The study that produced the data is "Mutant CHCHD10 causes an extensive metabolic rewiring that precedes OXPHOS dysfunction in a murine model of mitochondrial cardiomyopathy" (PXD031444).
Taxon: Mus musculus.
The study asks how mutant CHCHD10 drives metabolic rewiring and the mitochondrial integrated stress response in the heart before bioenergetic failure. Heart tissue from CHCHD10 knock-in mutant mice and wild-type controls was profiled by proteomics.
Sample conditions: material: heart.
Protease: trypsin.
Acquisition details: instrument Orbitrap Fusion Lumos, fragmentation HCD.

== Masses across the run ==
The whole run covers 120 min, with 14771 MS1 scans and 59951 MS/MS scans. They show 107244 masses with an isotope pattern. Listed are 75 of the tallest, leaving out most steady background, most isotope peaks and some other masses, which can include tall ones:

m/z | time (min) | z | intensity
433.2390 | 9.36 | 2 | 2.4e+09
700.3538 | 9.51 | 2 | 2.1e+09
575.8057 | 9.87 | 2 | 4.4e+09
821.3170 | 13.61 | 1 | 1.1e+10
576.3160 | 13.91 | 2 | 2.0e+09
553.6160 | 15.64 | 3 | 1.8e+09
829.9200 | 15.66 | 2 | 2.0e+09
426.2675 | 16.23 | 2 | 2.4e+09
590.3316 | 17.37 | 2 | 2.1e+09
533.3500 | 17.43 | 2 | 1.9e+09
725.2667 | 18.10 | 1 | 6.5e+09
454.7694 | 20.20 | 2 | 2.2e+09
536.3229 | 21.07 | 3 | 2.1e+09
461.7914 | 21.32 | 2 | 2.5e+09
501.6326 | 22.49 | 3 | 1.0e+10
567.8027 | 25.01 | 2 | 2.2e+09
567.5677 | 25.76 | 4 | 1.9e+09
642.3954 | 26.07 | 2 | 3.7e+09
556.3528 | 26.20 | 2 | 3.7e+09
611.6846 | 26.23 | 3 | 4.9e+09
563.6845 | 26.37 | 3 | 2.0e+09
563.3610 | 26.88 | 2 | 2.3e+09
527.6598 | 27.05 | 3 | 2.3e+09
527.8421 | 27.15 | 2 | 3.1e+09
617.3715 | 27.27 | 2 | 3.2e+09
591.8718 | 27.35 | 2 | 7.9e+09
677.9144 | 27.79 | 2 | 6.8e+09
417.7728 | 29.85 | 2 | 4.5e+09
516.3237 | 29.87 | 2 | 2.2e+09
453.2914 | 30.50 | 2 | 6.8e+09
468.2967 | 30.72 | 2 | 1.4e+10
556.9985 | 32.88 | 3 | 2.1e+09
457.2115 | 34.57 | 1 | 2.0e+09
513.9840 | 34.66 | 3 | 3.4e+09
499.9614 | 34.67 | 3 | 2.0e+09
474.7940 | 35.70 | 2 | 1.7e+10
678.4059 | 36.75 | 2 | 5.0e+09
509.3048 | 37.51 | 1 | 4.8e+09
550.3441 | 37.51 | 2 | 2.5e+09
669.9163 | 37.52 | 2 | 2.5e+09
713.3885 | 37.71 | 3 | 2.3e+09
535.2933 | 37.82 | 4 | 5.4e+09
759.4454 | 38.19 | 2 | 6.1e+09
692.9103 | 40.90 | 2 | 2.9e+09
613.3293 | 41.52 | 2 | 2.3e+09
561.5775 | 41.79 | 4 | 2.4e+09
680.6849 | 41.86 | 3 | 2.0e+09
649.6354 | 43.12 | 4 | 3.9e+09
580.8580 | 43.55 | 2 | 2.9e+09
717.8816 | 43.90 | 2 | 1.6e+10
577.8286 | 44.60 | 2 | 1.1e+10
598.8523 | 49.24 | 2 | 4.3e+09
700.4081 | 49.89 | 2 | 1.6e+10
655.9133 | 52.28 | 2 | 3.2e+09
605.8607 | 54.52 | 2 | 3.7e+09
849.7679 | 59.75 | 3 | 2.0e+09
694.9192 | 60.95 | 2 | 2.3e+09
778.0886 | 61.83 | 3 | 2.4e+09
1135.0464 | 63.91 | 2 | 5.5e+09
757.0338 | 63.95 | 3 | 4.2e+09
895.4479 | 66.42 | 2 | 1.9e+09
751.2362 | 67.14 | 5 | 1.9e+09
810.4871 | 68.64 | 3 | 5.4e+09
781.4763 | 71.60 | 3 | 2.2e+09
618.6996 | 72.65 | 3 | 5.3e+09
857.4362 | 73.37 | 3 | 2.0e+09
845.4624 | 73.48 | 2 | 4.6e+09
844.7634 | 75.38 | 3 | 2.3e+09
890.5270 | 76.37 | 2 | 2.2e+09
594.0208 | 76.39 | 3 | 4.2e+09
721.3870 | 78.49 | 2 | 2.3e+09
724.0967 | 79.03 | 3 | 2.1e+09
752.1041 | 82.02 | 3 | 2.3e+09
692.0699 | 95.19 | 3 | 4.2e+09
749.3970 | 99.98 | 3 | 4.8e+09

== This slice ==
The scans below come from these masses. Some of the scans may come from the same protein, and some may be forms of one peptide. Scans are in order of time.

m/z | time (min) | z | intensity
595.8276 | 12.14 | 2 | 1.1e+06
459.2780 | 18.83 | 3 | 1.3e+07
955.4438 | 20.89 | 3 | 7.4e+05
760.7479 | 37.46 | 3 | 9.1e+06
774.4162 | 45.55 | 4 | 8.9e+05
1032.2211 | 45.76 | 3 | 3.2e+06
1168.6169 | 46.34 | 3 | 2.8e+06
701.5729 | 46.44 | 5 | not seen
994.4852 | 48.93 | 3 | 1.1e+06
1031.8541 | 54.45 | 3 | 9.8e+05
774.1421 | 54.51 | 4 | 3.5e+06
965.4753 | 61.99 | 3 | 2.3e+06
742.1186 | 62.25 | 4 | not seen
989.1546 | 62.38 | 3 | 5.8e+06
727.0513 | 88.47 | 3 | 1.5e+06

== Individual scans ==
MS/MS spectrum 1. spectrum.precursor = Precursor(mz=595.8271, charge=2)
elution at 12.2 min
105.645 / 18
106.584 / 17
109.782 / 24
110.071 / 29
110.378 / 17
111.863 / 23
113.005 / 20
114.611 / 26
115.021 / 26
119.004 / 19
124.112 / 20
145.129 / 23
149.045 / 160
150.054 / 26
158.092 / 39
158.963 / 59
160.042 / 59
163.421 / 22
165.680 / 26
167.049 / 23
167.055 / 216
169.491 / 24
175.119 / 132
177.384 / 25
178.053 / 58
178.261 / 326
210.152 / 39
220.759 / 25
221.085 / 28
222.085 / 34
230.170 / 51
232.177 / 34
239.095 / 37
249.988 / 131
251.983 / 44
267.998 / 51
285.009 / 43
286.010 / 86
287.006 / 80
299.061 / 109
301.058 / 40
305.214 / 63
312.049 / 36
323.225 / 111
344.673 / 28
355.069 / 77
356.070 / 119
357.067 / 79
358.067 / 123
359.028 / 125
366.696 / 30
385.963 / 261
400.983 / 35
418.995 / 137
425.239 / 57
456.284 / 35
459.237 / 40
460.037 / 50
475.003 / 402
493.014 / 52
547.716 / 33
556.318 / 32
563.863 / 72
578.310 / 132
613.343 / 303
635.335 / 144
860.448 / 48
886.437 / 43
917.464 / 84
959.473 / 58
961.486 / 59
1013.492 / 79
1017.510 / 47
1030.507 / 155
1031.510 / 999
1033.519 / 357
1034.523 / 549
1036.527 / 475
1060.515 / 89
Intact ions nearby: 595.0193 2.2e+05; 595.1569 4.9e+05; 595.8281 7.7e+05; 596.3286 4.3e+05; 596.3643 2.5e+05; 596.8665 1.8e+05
Interpretation: [TMTpro]-GSEGPQGVR [fairly high]
Source protein: Collagen alpha-1(I) chain (Col1a1, P11087)
Assigned peaks:
613.343	y6
635.335	b4
175.119	y1
578.310	b3
917.464	b7
305.214	tag ion
860.448	b6
158.092	y1-NH3
556.318	y5

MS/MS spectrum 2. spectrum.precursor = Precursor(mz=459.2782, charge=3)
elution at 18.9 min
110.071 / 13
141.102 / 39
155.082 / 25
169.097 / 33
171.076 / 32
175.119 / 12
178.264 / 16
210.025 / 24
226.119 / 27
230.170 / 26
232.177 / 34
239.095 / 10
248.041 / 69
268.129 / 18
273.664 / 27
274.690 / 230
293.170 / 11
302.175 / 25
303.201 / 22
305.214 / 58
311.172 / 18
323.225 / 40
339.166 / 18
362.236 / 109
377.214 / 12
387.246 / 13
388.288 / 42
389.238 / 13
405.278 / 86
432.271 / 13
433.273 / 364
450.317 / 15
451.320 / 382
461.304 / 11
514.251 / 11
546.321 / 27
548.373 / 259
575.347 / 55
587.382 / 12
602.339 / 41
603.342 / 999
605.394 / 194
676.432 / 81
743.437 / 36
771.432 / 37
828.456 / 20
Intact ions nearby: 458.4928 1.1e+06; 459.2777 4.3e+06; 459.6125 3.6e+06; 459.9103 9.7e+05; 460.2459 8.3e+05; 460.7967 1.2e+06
Interpretation: [TMTpro]-GAP[Oxidation]GPAGPK[TMTpro] [fairly high]
Source protein: Collagen alpha-1(I) chain (Col1a1, P11087)
Assigned peaks:
603.342	b4
451.320	y1
433.273	b2
548.373	y2
274.690	y2++
605.394	y3
362.236	b1
405.278	a2
676.432	y4
305.214	tag ion
575.347	a4
141.102	internal PA-CO
771.432	b6
743.437	a6
169.097	internal PA
171.076	internal P[Oxidation]G
226.119	internal GPA
546.321	b3
155.082	internal GP
303.201	y3++
828.456	b7
339.166	internal AP[Oxidation]GP
268.129	internal P[Oxidation]GP
387.246	y5++
587.382	y3-H2O

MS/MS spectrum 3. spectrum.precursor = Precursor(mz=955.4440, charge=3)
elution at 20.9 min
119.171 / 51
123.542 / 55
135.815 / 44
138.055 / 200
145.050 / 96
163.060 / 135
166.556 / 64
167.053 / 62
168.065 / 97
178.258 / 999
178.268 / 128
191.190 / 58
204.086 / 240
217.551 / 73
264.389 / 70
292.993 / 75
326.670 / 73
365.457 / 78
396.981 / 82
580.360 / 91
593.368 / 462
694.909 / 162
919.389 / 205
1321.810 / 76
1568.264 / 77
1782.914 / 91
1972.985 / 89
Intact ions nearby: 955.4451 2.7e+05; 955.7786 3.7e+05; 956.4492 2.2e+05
Interpretation: not identified

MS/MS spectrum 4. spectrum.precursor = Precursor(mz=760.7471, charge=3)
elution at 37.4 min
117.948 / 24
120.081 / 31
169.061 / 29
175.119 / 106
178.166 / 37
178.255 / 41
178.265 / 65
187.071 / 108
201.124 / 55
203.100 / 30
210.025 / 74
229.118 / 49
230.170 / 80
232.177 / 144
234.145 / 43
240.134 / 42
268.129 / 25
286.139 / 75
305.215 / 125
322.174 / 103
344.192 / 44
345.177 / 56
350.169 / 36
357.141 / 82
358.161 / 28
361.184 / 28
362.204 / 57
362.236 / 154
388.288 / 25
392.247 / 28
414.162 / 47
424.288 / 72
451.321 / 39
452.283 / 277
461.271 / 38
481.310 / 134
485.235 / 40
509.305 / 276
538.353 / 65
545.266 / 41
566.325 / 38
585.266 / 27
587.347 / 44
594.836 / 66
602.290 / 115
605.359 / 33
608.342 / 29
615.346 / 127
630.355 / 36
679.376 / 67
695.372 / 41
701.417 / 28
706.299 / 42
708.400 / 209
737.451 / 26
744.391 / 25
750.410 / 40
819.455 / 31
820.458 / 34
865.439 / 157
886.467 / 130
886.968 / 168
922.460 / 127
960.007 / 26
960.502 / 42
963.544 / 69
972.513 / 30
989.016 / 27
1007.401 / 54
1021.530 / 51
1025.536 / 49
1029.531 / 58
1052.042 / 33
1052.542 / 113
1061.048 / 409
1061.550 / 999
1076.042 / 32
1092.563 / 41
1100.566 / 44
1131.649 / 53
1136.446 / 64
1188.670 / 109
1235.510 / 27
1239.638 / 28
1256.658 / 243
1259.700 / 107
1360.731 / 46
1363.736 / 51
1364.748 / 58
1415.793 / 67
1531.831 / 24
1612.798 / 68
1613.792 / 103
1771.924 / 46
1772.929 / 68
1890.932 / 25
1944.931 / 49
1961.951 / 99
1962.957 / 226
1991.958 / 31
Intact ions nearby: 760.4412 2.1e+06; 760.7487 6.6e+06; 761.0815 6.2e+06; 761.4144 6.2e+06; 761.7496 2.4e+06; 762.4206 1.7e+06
Interpretation: [TMTpro]-GFP[Oxidation]GADGVAGPK[TMTpro]GPSGER [medium]
Source protein: Collagen alpha-1(I) chain (Col1a1, P11087), if the peptide is right
Assigned peaks:
509.305	b2
708.400	y12++
886.968	y16++ isotope
865.439	b6
362.236	b1
481.310	a2
886.467	y16++
922.460	b7
305.215	tag ion
602.290	y6
1188.670	y9
1259.700	y10
175.119	y1
357.141	internal P[Oxidation]GAD
1772.929	y16 isotope
1415.793	y12
679.376	b4
594.836	y9++
1131.649	y8
1021.530	b8
414.162	internal P[Oxidation]GADG
1771.924	y16
960.502	y17++ isotope
1092.563	b9
545.266	y5
750.410	b5
566.325	y8++
630.355	y10++
120.081	immonium F
361.184	y3
585.266	y6-NH3
960.007	y17++

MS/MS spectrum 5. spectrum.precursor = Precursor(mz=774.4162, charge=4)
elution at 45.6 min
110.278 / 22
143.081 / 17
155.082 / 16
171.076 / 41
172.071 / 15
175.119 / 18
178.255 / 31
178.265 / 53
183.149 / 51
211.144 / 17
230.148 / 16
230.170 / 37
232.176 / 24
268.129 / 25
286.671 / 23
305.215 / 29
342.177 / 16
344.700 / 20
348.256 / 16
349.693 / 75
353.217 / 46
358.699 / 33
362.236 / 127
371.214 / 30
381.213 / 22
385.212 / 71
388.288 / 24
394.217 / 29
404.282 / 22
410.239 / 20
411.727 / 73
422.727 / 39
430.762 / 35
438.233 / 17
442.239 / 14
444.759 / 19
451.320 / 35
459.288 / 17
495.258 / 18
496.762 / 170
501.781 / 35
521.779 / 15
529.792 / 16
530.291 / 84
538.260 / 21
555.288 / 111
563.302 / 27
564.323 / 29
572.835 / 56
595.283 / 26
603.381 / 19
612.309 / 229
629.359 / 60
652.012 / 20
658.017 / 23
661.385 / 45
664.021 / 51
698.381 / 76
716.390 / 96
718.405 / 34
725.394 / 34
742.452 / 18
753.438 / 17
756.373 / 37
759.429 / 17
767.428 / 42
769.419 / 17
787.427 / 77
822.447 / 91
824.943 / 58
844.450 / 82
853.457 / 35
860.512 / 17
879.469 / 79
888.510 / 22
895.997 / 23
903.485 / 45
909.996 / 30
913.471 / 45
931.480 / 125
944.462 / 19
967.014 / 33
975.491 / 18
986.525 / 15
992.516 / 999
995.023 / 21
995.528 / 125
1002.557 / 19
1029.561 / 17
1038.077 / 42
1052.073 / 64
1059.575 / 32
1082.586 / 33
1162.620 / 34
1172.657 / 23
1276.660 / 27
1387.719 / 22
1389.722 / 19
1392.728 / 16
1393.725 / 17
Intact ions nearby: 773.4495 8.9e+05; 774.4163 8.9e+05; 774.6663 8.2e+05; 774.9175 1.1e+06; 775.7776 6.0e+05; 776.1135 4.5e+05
Interpretation: [TMTpro]-GPP[Oxidation]GSAGSP[Oxidation]GK[TMTpro]DGLNGLP[Oxidation]GPIGP[Oxidation]P[Oxidation]GPR [low] or [TMTpro]-GPP[Oxidation]GSAGSP[Oxidation]GK[TMTpro]DGLNGLP[Oxidation]GPIGPP[Oxidation]GP[Oxidation]R [very low]
Source protein: Collagen alpha-1(I) chain (Col1a1, P11087), if the peptide is right
Assigned peaks (best match):
992.516	y10
612.309	y6
496.762	y10++
362.236	b1
995.528	b16++
931.480	b8
555.288	y5
716.390	b5
822.447	y8
844.450	b7
879.469	y9
787.427	b6
698.381	b5-H2O
411.727	y8++
1052.073	b17++
629.359	b4
824.943	b12++
183.149	internal PI-CO
913.471	b8-H2O
903.485	a8
767.428	b11++
171.076	internal P[Oxidation]G
853.457	b13++
1162.620	y12
718.405	internal P[Oxidation]GK[TMTpro]D
725.394	y7
1082.586	y19++
967.014	b15++
909.996	b14++
305.215	tag ion
1276.660	y13
595.283	y6-NH3
268.129	internal PP[Oxidation]G
888.510	internal P[Oxidation]GK[TMTpro]DGL
381.213	internal LP[Oxidation]GP
538.260	y5-NH3
603.381	internal P[Oxidation]GK[TMTpro]
975.491	y10-NH3
175.119	y1
211.144	internal PI
459.288	b2
769.419	b6-H2O
759.429	a6
143.081	internal P[Oxidation]G-CO
438.233	internal P[Oxidation]GPIG
155.082	internal GP
342.177	internal GLNG
172.071	internal NG
986.525	b16-H2O++
442.239	y4

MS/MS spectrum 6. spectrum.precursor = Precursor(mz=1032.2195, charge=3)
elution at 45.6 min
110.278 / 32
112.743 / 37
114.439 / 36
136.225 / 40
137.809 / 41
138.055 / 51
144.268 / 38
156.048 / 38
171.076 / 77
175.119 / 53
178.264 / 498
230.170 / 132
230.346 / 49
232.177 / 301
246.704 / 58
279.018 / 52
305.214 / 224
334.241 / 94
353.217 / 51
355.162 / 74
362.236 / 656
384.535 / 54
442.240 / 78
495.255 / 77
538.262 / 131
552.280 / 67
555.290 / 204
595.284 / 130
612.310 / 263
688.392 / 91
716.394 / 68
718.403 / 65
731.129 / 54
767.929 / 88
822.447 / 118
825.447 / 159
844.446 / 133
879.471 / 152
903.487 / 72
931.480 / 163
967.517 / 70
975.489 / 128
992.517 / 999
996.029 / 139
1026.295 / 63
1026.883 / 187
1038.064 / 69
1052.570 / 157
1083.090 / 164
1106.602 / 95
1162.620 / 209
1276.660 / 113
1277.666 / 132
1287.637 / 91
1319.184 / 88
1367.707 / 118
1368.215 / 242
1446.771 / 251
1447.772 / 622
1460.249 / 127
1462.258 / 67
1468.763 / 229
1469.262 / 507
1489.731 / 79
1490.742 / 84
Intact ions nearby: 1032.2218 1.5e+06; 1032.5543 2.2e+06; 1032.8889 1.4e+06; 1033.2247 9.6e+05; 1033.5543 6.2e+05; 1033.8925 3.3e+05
Interpretation: [TMTpro]-GPP[Oxidation]GSAGSP[Oxidation]GK[TMTpro]DGLNGLP[Oxidation]GPIGP[Oxidation]P[Oxidation]GPR [low]
Source protein: Collagen alpha-1(I) chain (Col1a1, P11087), if the peptide is right
Assigned peaks:
992.517	y10
362.236	b1
612.310	y6
1446.771	y15
305.214	tag ion
1162.620	y12
555.290	y5
931.480	b8
879.471	y9
844.446	b7
1277.666	y13 isotope
538.262	y5-NH3
595.284	y6-NH3
975.489	y10-NH3
822.447	y8
1276.660	y13
334.241	a1
688.392	a5
442.240	y4
171.076	internal P[Oxidation]G
355.162	internal PP[Oxidation]GS
903.487	a8
716.394	b5
718.403	internal P[Oxidation]GK[TMTpro]D
175.119	y1

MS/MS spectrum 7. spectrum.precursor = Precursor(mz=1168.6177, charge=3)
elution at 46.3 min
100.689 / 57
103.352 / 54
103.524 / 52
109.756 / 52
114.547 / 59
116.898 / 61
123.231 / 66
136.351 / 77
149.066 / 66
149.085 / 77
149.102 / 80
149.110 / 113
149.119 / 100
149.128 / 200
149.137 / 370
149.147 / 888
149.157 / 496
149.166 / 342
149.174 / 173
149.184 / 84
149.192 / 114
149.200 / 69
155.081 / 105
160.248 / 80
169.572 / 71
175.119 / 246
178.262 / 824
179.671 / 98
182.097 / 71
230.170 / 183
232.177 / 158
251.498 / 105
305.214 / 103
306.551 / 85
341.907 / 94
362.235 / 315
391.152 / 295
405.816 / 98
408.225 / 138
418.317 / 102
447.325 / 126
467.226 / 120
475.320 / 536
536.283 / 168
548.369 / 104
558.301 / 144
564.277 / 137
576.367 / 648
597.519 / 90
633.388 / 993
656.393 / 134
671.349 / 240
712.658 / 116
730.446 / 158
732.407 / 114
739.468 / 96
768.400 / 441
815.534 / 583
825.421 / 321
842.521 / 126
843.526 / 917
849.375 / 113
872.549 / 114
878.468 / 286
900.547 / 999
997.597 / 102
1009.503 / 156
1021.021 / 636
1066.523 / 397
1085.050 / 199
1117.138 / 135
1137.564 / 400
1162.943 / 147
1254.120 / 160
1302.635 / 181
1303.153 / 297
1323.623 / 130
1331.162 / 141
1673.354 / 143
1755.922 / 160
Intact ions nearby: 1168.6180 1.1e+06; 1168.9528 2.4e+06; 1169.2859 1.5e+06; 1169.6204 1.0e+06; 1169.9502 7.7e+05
Interpretation: [TMTpro]-GLTGPIGPP[Oxidation]GPAGAP[Oxidation]GDK[TMTpro]GEAGPSGPP[Oxidation]GPTGAR [medium]
Source protein: Collagen alpha-1(I) chain (Col1a1, P11087), if the peptide is right
Assigned peaks:
900.547	b7
633.388	b4
843.526	b6
576.367	b3
1021.021	y19++
815.534	a6
475.320	b2
768.400	y8
1137.564	y13
1066.523	y12
825.421	y9
362.235	b1
878.468	y16++
175.119	y1
671.349	y7
1085.050	y21++
1254.120	y25++
1755.922	y16
730.446	b5
1009.503	y11
1162.943	precursor-NH3+++
558.301	y6
1331.162	y27++
1323.623	y15
447.325	a2
467.226	internal P[Oxidation]GPAGA
872.549	a7
155.081	internal GP
548.369	a3
305.214	tag ion
997.597	b8

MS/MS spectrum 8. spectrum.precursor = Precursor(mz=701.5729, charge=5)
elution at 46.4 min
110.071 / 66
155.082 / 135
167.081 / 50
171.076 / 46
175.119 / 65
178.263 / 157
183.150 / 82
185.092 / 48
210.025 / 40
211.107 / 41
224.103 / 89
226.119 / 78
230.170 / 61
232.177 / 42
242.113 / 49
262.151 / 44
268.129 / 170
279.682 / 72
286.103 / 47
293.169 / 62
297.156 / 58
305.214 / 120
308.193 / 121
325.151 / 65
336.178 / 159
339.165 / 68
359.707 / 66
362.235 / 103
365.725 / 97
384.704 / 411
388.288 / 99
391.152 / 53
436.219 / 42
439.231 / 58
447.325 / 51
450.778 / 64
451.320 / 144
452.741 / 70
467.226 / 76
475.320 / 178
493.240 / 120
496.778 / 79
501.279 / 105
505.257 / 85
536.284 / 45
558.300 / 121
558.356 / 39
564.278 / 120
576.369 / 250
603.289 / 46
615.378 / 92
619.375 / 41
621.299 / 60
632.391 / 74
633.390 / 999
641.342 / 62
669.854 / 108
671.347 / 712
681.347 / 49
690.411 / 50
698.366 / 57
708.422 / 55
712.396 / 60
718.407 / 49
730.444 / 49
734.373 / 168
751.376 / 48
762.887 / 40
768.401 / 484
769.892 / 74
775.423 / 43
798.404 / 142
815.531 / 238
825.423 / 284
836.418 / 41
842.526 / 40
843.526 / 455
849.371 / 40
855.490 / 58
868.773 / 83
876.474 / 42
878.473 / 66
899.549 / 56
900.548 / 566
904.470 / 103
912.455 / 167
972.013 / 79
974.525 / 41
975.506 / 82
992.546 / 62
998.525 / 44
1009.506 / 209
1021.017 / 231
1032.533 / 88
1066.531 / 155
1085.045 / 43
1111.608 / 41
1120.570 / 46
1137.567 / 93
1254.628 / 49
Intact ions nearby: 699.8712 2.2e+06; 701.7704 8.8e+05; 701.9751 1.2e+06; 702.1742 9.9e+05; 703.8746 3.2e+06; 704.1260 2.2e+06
Interpretation: [TMTpro]-GLTGPIGPP[Oxidation]GPAGAP[Oxidation]GDK[TMTpro]GEAGPSGPP[Oxidation]GPTGAR [medium]
Source protein: Collagen alpha-1(I) chain (Col1a1, P11087), if the peptide is right
Assigned peaks:
633.390	b4
671.347	y7
900.548	b7
768.401	y8
843.526	b6
384.704	y8++
825.423	y9
576.369	b3
815.531	a6
1021.017	y19++
1009.506	y11
475.320	b2
268.129	internal GPP[Oxidation]
912.455	y10
336.178	y7++
1066.531	y12
155.082	internal GP
558.300	y6
493.240	internal PP[Oxidation]GPAG
305.214	tag ion
501.279	y5
362.235	b1
904.470	internal P[Oxidation]GDK[TMTpro]GE
1137.567	y13
615.378	b4-H2O
505.257	y11++
868.773	y26+++
226.119	internal GPA
467.226	internal P[Oxidation]GPAGA
339.165	internal P[Oxidation]GPA
878.473	y16++
175.119	y1
325.151	internal GPP[Oxidation]G
297.156	internal PAGA
447.325	a2
690.411	internal K[TMTpro]GEA
730.444	b5
718.407	internal P[Oxidation]GDK[TMTpro]
242.113	internal GAP[Oxidation]
751.376	y8-NH3
185.092	internal AP[Oxidation]
286.103	internal P[Oxidation]GD
1120.570	y22++
171.076	internal P[Oxidation]G
775.423	internal P[Oxidation]GDK[TMTpro]G
1085.045	y21++
436.219	internal PP[Oxidation]GPA
619.375	internal K[TMTpro]GE
836.418	y25+++
211.107	internal PP[Oxidation]
558.356	b3-H2O

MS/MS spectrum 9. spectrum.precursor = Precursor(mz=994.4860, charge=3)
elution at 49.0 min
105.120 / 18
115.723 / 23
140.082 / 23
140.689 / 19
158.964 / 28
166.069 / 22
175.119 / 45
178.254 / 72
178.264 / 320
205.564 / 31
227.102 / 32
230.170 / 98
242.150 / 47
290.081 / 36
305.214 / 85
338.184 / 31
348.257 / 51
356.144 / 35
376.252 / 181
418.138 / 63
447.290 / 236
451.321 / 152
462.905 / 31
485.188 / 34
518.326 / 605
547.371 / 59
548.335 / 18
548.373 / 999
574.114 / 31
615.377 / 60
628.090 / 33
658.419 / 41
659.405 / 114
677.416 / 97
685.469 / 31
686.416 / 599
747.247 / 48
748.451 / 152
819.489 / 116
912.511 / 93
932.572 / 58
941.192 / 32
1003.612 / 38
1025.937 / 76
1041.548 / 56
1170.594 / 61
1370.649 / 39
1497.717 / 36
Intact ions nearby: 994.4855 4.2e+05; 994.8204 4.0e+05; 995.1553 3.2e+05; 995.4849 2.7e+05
Interpretation: [TMTpro]-AAAPAPEEEM[Oxidation]DEC[Carbamidomethyl]EQALAAEPK[TMTpro] [high]
Source protein: Elongation factor 1-gamma (Eef1g, Q9D8N0)
Assigned peaks:
548.373	y2
518.326	b3
686.416	b5
447.290	b2
376.252	b1
748.451	y4
451.321	y1
819.489	y5
659.405	y3-H2O
677.416	y3
912.511	b7
305.214	tag ion
418.138	internal C[Carbamidomethyl]EQ
1170.594	b9
615.377	b4
932.572	y6
1041.548	b8
348.257	a1
747.247	internal PEEEM[Oxidation]D
658.419	a5
1003.612	y7
290.081	internal EC[Carbamidomethyl]
356.144	internal PEE
485.188	internal PEEE
227.102	internal PE

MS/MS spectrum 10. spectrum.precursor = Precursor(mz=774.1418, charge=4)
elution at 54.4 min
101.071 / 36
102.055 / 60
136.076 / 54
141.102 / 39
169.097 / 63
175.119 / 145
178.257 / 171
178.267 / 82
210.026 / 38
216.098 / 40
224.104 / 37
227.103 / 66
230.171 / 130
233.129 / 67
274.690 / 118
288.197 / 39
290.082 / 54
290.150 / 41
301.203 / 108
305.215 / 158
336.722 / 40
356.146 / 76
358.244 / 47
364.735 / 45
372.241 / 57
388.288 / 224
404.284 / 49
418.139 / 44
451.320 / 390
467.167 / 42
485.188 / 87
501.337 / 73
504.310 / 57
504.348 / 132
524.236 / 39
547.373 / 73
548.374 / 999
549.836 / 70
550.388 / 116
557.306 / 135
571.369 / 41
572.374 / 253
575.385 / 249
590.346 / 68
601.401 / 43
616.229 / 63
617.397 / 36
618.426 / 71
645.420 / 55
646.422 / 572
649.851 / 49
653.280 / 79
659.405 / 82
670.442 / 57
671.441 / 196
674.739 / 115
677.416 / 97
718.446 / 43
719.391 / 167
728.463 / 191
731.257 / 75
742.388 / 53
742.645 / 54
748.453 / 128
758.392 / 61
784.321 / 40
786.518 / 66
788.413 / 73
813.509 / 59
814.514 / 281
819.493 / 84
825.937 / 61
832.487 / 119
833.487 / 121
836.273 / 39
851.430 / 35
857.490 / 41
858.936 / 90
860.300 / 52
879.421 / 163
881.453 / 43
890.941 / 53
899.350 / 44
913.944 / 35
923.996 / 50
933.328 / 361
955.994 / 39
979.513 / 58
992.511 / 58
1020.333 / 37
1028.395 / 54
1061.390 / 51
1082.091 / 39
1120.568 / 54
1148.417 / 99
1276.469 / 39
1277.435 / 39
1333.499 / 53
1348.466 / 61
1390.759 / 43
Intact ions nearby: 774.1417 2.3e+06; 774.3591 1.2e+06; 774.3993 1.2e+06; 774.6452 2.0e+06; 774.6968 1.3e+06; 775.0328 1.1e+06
Relative to scan 9, the neutral mass is about 112.10 Da heavier. Recurring here: that scan's y1, y2, y3, y4 and y5.
Interpretation: K[TMTpro]AAAPAPEEEMDEC[Carbamidomethyl]EQALAAEPK[TMTpro] [fairly high]
Source protein: Elongation factor 1-gamma (Eef1g, Q9D8N0)
Assigned peaks:
548.374	y2
646.422	b4
451.320	y1
814.514	b6
575.385	b3
305.215	tag ion
504.348	b2
748.453	y4
274.690	y2++
677.416	y3
485.188	internal PEEE
819.493	y5
659.405	y3-H2O
653.280	internal PAPEEE
356.146	internal PEE
731.257	internal PEEEMD
618.426	a4
786.518	a6
616.229	internal PEEEM
102.055	immonium E
372.241	b5++
649.851	b10++
418.139	internal C[Carbamidomethyl]EQ
288.197	b3++
524.236	internal PAPEE
101.071	immonium Q

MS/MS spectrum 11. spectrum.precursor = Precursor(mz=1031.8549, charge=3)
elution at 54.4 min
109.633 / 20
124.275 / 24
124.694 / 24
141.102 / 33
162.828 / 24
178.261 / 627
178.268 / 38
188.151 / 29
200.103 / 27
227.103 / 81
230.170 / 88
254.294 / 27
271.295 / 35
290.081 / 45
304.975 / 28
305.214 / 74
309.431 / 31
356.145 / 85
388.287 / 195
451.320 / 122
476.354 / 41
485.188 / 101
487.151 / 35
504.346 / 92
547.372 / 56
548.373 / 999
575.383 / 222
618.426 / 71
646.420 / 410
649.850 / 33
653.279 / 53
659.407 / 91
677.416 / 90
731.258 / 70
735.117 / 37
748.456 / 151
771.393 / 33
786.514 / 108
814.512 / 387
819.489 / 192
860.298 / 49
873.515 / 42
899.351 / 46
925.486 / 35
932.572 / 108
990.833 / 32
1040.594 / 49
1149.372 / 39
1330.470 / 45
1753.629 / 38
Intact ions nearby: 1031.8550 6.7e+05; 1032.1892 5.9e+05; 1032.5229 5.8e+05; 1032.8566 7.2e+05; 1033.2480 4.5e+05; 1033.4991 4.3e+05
Same neutral mass as scan 10, in a different charge state and at about the same time. Shared peaks include scan 10's b4, b6, b10++, y1, y2, y3, y4 and y5.
Interpretation: K[TMTpro]AAAPAPEEEMDEC[Carbamidomethyl]EQALAAEPK[TMTpro] [fairly high] or [TMTpro]-KAAAPAPEEEMDEC[Carbamidomethyl]EQALAAEPK[TMTpro] [very low]
Source protein: Elongation factor 1-gamma (Eef1g, Q9D8N0)
Assigned peaks (best match):
548.373	y2
646.420	b4
814.512	b6
575.383	b3
819.489	y5
748.456	y4
451.320	y1
786.514	a6
932.572	y6
485.188	internal PEEE
504.346	b2
659.407	y3-H2O
677.416	y3
356.145	internal PEE
227.103	internal PE
305.214	tag ion
618.426	a4
731.258	internal PEEEMD
653.279	internal PAPEEE
290.081	internal EC[Carbamidomethyl]
476.354	a2
649.850	b10++
200.103	internal QA

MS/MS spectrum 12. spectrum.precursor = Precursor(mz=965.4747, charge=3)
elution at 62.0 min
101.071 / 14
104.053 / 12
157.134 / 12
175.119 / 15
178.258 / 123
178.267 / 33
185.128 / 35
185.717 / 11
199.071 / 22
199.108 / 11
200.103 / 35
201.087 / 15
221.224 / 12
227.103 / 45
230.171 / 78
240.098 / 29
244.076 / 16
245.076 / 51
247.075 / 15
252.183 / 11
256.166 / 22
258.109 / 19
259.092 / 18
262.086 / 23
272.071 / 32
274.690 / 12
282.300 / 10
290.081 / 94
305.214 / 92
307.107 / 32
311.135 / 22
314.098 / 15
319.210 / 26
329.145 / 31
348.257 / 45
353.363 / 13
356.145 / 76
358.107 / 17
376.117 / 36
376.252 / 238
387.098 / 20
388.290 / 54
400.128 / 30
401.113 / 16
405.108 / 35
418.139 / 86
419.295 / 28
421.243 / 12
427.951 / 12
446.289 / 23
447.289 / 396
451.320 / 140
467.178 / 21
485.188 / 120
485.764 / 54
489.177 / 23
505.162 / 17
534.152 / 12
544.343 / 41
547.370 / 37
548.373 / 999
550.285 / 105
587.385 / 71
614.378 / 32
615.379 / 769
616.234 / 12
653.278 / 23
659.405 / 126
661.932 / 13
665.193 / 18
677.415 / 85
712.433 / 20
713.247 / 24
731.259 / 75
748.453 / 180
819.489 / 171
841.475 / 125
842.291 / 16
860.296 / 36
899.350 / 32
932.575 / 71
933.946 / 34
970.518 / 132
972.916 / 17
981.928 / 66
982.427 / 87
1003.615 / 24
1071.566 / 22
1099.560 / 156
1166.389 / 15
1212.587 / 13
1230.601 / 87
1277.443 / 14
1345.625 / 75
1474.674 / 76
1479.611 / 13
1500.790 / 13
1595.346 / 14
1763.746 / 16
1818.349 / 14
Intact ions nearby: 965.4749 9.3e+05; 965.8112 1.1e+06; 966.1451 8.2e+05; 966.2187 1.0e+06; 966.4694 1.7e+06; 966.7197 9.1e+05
Relative to scan 10, this peptide measures about 199.14 Da lighter. Shared peaks include scan 10's y1, y2, y2++, y3, y4 and y5. Moved by the same mass: scan 10's b3 to 376.252 (b1 here), b4 to 447.289 (b2 here), b6 to 615.379 (b4 here).
Interpretation: [TMTpro]-AAPAPEEEMDEC[Carbamidomethyl]EQALAAEPK[TMTpro] [high]
Source protein: Elongation factor 1-gamma (Eef1g, Q9D8N0)
Assigned peaks:
548.373	y2
615.379	b4
447.289	b2
376.252	b1
748.453	y4
819.489	y5
1099.560	b8
451.320	y1
970.518	b7
659.405	y3-H2O
841.475	b6
485.188	internal PEEE
290.081	internal EC[Carbamidomethyl]
305.214	tag ion
1230.601	b9
418.139	internal C[Carbamidomethyl]EQ
677.415	y3
1474.674	b11
356.145	internal PEE
731.259	internal PEEEMD
1345.625	b10
932.575	y6
587.385	a4
245.076	internal DE
348.257	a1
227.103	internal PE
544.343	b3
376.117	internal EMD
200.103	internal QA
185.128	internal AL
405.108	internal DEC[Carbamidomethyl]
272.071	internal EC[Carbamidomethyl]-H2O
329.145	internal EQA
400.128	internal C[Carbamidomethyl]EQ-H2O
240.098	internal EQ-H2O
419.295	a2
1003.615	y7
262.086	internal EC[Carbamidomethyl]-CO
653.278	internal PAPEEE
489.177	internal C[Carbamidomethyl]EQA
256.166	internal ALA
311.135	internal EQA-H2O
1071.566	a8
387.098	internal DEC[Carbamidomethyl]-H2O
712.433	b5
258.109	internal EQ
259.092	internal EE
505.162	internal EEMD
358.107	internal EMD-H2O
1763.746	b13
247.075	internal MD
201.087	internal AE
101.071	immonium Q
1212.587	b9-H2O
274.690	y2++
157.134	internal AL-CO
104.053	immonium M
534.152	internal DEC[Carbamidomethyl]E
199.108	internal PE-CO

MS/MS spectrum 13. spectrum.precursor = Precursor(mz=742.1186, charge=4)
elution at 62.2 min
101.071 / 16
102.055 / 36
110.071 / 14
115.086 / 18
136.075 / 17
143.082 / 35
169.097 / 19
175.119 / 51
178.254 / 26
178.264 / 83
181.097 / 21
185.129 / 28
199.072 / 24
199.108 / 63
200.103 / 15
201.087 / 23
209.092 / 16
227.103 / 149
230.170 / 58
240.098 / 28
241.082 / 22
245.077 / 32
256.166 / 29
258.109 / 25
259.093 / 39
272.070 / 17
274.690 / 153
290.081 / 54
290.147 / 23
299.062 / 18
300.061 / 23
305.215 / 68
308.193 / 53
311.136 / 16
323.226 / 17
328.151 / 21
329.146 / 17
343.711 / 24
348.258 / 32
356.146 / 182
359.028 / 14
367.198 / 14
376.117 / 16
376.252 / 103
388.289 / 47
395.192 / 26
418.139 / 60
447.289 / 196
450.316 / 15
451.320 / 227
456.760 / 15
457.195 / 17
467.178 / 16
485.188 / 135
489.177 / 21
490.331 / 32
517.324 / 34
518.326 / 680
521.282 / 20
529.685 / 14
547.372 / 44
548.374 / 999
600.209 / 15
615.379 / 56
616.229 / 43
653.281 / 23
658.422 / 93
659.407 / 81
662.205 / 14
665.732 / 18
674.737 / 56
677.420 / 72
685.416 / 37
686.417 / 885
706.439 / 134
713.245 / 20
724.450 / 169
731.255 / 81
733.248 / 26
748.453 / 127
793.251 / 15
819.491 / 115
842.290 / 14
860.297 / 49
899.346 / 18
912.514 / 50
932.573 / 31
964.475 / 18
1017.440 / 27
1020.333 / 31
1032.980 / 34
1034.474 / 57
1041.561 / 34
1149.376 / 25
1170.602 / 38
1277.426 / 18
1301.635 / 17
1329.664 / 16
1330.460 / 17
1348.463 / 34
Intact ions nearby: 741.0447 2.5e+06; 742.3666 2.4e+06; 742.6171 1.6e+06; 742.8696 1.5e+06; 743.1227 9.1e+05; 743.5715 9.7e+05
Against scan 9, this peptide measures about 15.99 Da lighter. Shared peaks include that scan's b8, b9, y1, y2, y3, y4, y5 and y6.
Interpretation: [TMTpro]-AAAPAPEEEMDEC[Carbamidomethyl]EQALAAEPK[TMTpro] [high]
Source protein: Elongation factor 1-gamma (Eef1g, Q9D8N0)
Assigned peaks:
548.374	y2
686.417	b5
518.326	b3
451.320	y1
447.289	b2
356.146	internal PEE
274.690	y2++
227.103	internal PE
485.188	internal PEEE
748.453	y4
819.491	y5
376.252	b1
658.422	a5
659.407	y3-H2O
731.255	internal PEEEMD
677.420	y3
305.215	tag ion
199.108	internal PE-CO
418.139	internal C[Carbamidomethyl]EQ
615.379	b4
290.081	internal EC[Carbamidomethyl]
912.514	b7
616.229	internal PEEEM
259.093	internal EE
1170.602	b9
102.055	immonium E
143.082	internal AA
1041.561	b8
245.077	internal DE
490.331	a3
348.258	a1
932.573	y6
256.166	internal ALA
185.129	internal AL
240.098	internal EQ-H2O
395.192	internal PAPE
258.109	internal EQ
201.087	internal AE
653.281	internal PAPEEE
241.082	internal EE-H2O
489.177	internal C[Carbamidomethyl]EQA
169.097	internal AP
115.086	internal AA-CO
1301.635	b10
329.146	internal EQA
272.070	internal EC[Carbamidomethyl]-H2O
311.136	internal EQA-H2O
209.092	internal PE-H2O
101.071	immonium Q
376.117	internal EMD
200.103	internal QA

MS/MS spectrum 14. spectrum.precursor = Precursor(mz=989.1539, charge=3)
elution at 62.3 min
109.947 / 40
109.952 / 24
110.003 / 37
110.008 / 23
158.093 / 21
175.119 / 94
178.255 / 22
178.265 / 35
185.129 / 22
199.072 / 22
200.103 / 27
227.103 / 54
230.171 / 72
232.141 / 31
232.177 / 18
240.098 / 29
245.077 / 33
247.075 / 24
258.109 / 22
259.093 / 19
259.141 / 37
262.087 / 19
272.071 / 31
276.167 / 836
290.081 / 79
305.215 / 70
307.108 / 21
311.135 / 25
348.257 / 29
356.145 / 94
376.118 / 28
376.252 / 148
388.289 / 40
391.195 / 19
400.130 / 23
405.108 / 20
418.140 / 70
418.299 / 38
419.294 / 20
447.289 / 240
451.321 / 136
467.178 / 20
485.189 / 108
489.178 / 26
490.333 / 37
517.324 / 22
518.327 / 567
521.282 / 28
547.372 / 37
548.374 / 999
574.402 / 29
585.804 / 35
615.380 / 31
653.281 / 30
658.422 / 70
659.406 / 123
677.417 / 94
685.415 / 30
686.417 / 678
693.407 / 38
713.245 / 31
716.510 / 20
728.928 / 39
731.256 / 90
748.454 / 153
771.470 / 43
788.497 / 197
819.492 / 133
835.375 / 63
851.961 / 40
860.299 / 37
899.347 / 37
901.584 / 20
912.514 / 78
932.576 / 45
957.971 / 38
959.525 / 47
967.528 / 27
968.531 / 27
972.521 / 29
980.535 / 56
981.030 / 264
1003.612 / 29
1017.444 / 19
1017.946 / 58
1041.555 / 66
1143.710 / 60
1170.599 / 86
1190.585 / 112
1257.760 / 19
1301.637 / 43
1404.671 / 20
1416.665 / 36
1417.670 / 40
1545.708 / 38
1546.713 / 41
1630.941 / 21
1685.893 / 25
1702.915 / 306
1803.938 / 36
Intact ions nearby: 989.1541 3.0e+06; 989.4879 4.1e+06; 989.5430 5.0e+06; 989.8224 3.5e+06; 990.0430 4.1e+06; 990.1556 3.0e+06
The same neutral mass as scan 13, in a different charge state and at about the same time. Recurring here: that scan's b9, b10, y1, y2, y3, y4, y5 and y6.
Interpretation: [TMTpro]-AAAPAPEEEMDEC[Carbamidomethyl]EQALAAEPK[TMTpro] [high]
Source protein: Elongation factor 1-gamma (Eef1g, Q9D8N0)
Assigned peaks:
548.374	y2
686.417	b5
518.327	b3
447.289	b2
748.454	y4
376.252	b1
451.321	y1
819.492	y5
659.406	y3-H2O
485.189	internal PEEE
356.145	internal PEE
677.417	y3
731.256	internal PEEEMD
1170.599	b9
290.081	internal EC[Carbamidomethyl]
912.514	b7
658.422	a5
418.140	internal C[Carbamidomethyl]EQ
305.215	tag ion
1041.555	b8
227.103	internal PE
932.576	y6
1301.637	b10
1546.713	b12 isotope
1417.670	b11 isotope
1545.708	b12
490.333	a3
1416.665	b11
245.077	internal DE
615.380	b4
272.071	internal EC[Carbamidomethyl]-H2O
653.281	internal PAPEEE
1003.612	y7
240.098	internal EQ-H2O
348.257	a1
376.118	internal EMD
200.103	internal QA
489.178	internal C[Carbamidomethyl]EQA
247.075	internal MD
400.130	internal C[Carbamidomethyl]EQ-H2O
258.109	internal EQ
185.129	internal AL
419.294	a2
405.108	internal DEC[Carbamidomethyl]
262.087	internal EC[Carbamidomethyl]-CO
259.093	internal EE

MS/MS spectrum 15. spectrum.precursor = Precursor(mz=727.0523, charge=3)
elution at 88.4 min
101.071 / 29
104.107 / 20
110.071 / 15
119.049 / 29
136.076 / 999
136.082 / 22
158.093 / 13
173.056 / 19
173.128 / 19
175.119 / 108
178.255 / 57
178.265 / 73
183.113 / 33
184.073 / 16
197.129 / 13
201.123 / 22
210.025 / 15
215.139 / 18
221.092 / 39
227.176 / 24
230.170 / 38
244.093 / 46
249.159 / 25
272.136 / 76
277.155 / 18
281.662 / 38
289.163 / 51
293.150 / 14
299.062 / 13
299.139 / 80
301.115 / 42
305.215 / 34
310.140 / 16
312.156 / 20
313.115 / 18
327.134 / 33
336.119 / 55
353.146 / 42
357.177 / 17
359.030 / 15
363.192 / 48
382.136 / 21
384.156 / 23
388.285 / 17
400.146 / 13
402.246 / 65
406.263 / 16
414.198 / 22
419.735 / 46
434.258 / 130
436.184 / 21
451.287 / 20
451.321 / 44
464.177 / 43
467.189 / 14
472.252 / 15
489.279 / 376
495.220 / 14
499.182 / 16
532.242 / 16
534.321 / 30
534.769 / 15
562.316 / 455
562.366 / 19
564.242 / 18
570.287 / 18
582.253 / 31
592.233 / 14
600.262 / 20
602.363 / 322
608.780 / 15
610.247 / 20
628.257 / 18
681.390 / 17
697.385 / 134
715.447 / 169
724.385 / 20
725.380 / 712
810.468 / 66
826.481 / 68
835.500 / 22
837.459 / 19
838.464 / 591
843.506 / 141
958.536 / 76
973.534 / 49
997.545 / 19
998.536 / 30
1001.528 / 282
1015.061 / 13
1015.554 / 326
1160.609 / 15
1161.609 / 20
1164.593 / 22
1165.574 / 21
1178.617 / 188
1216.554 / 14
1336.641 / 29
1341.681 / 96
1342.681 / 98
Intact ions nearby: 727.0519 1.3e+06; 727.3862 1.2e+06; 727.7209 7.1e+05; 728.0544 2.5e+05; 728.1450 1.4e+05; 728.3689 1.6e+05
Interpretation: [TMTpro]-EQYLYYGDQLLSLNR [high]
Source protein: Tryptase beta-2 (Tpsb2, P21845)
Assigned peaks:
136.076	immonium Y
725.380	b3
838.464	b4
562.316	b2
489.279	y4
1015.554	y9
602.363	y5
1001.528	b5
1178.617	y10
715.447	y6
843.506	y7
697.385	a3
434.258	b1
175.119	y1
1342.681	y11 isotope
1341.681	y11
299.139	internal YY-CO
272.136	y2-NH3
958.536	y8
826.481	y7-NH3
810.468	a4
402.246	y3
336.119	internal YGD
289.163	y2
973.534	a5
244.093	internal DQ
464.177	internal YGDQ
301.115	internal GDQ
221.092	internal YG
305.215	tag ion
183.113	internal LS-H2O
327.134	internal YY
534.321	a2
998.536	y9-NH3
101.071	immonium Q
1336.641	b8
249.159	internal YL-CO
227.176	internal LL
384.156	internal YYG
414.198	internal GDQL
1164.593	b6
201.123	internal LS
1161.609	y10-H2O isotope
173.056	internal GD
173.128	internal LS-CO
997.545	y9-H2O
277.155	internal YL
357.177	internal DQL
499.182	internal YYGD
406.263	a1
1160.609	y10-H2O
472.252	y4-NH3
158.093	y1-NH3

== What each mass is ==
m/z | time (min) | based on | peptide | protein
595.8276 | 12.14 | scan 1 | [TMTpro]-GSEGPQGVR | Col1a1
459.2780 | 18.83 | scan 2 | [TMTpro]-GAP[Oxidation]GPAGPK[TMTpro] | Col1a1
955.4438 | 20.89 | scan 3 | not assigned | -
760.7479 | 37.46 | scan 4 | [TMTpro]-GFP[Oxidation]GADGVAGPK[TMTpro]GPSGER (uncertain) | Col1a1, if the peptide is right
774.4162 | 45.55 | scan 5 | [TMTpro]-GPP[Oxidation]GSAGSP[Oxidation]GK[TMTpro]DGLNGLP[Oxidation]GPIGP[Oxidation]P[Oxidation]GPR (uncertain) | Col1a1, if the peptide is right
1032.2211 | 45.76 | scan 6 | [TMTpro]-GPP[Oxidation]GSAGSP[Oxidation]GK[TMTpro]DGLNGLP[Oxidation]GPIGP[Oxidation]P[Oxidation]GPR (uncertain) | Col1a1, if the peptide is right
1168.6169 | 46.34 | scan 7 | [TMTpro]-GLTGPIGPP[Oxidation]GPAGAP[Oxidation]GDK[TMTpro]GEAGPSGPP[Oxidation]GPTGAR (uncertain) | Col1a1, if the peptide is right
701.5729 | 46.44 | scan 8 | [TMTpro]-GLTGPIGPP[Oxidation]GPAGAP[Oxidation]GDK[TMTpro]GEAGPSGPP[Oxidation]GPTGAR (uncertain) | Col1a1, if the peptide is right
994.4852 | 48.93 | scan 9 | [TMTpro]-AAAPAPEEEM[Oxidation]DEC[Carbamidomethyl]EQALAAEPK[TMTpro] | Eef1g
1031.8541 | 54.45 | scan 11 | K[TMTpro]AAAPAPEEEMDEC[Carbamidomethyl]EQALAAEPK[TMTpro] (site uncertain) | Eef1g
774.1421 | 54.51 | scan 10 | K[TMTpro]AAAPAPEEEMDEC[Carbamidomethyl]EQALAAEPK[TMTpro] | Eef1g
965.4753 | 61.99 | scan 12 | [TMTpro]-AAPAPEEEMDEC[Carbamidomethyl]EQALAAEPK[TMTpro] | Eef1g
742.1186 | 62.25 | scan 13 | [TMTpro]-AAAPAPEEEMDEC[Carbamidomethyl]EQALAAEPK[TMTpro] | Eef1g
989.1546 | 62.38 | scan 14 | [TMTpro]-AAAPAPEEEMDEC[Carbamidomethyl]EQALAAEPK[TMTpro] | Eef1g
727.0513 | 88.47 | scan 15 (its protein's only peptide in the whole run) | [TMTpro]-EQYLYYGDQLLSLNR | Tpsb2 (rests on one peptide)

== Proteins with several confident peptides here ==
- Scans 1 and 2: 2 peptides of Collagen alpha-1(I) chain (Col1a1, P11087). These scans cover residues 351-359 and 501-509 of its 1453 residues. Scans 4, 5, 6, 7 and 8 may belong here too.
- Scans 9, 10, 11, 12, 13 and 14: 3 peptides of Elongation factor 1-gamma (Eef1g, Q9D8N0). These scans cover residues 253-275 of its 437 residues.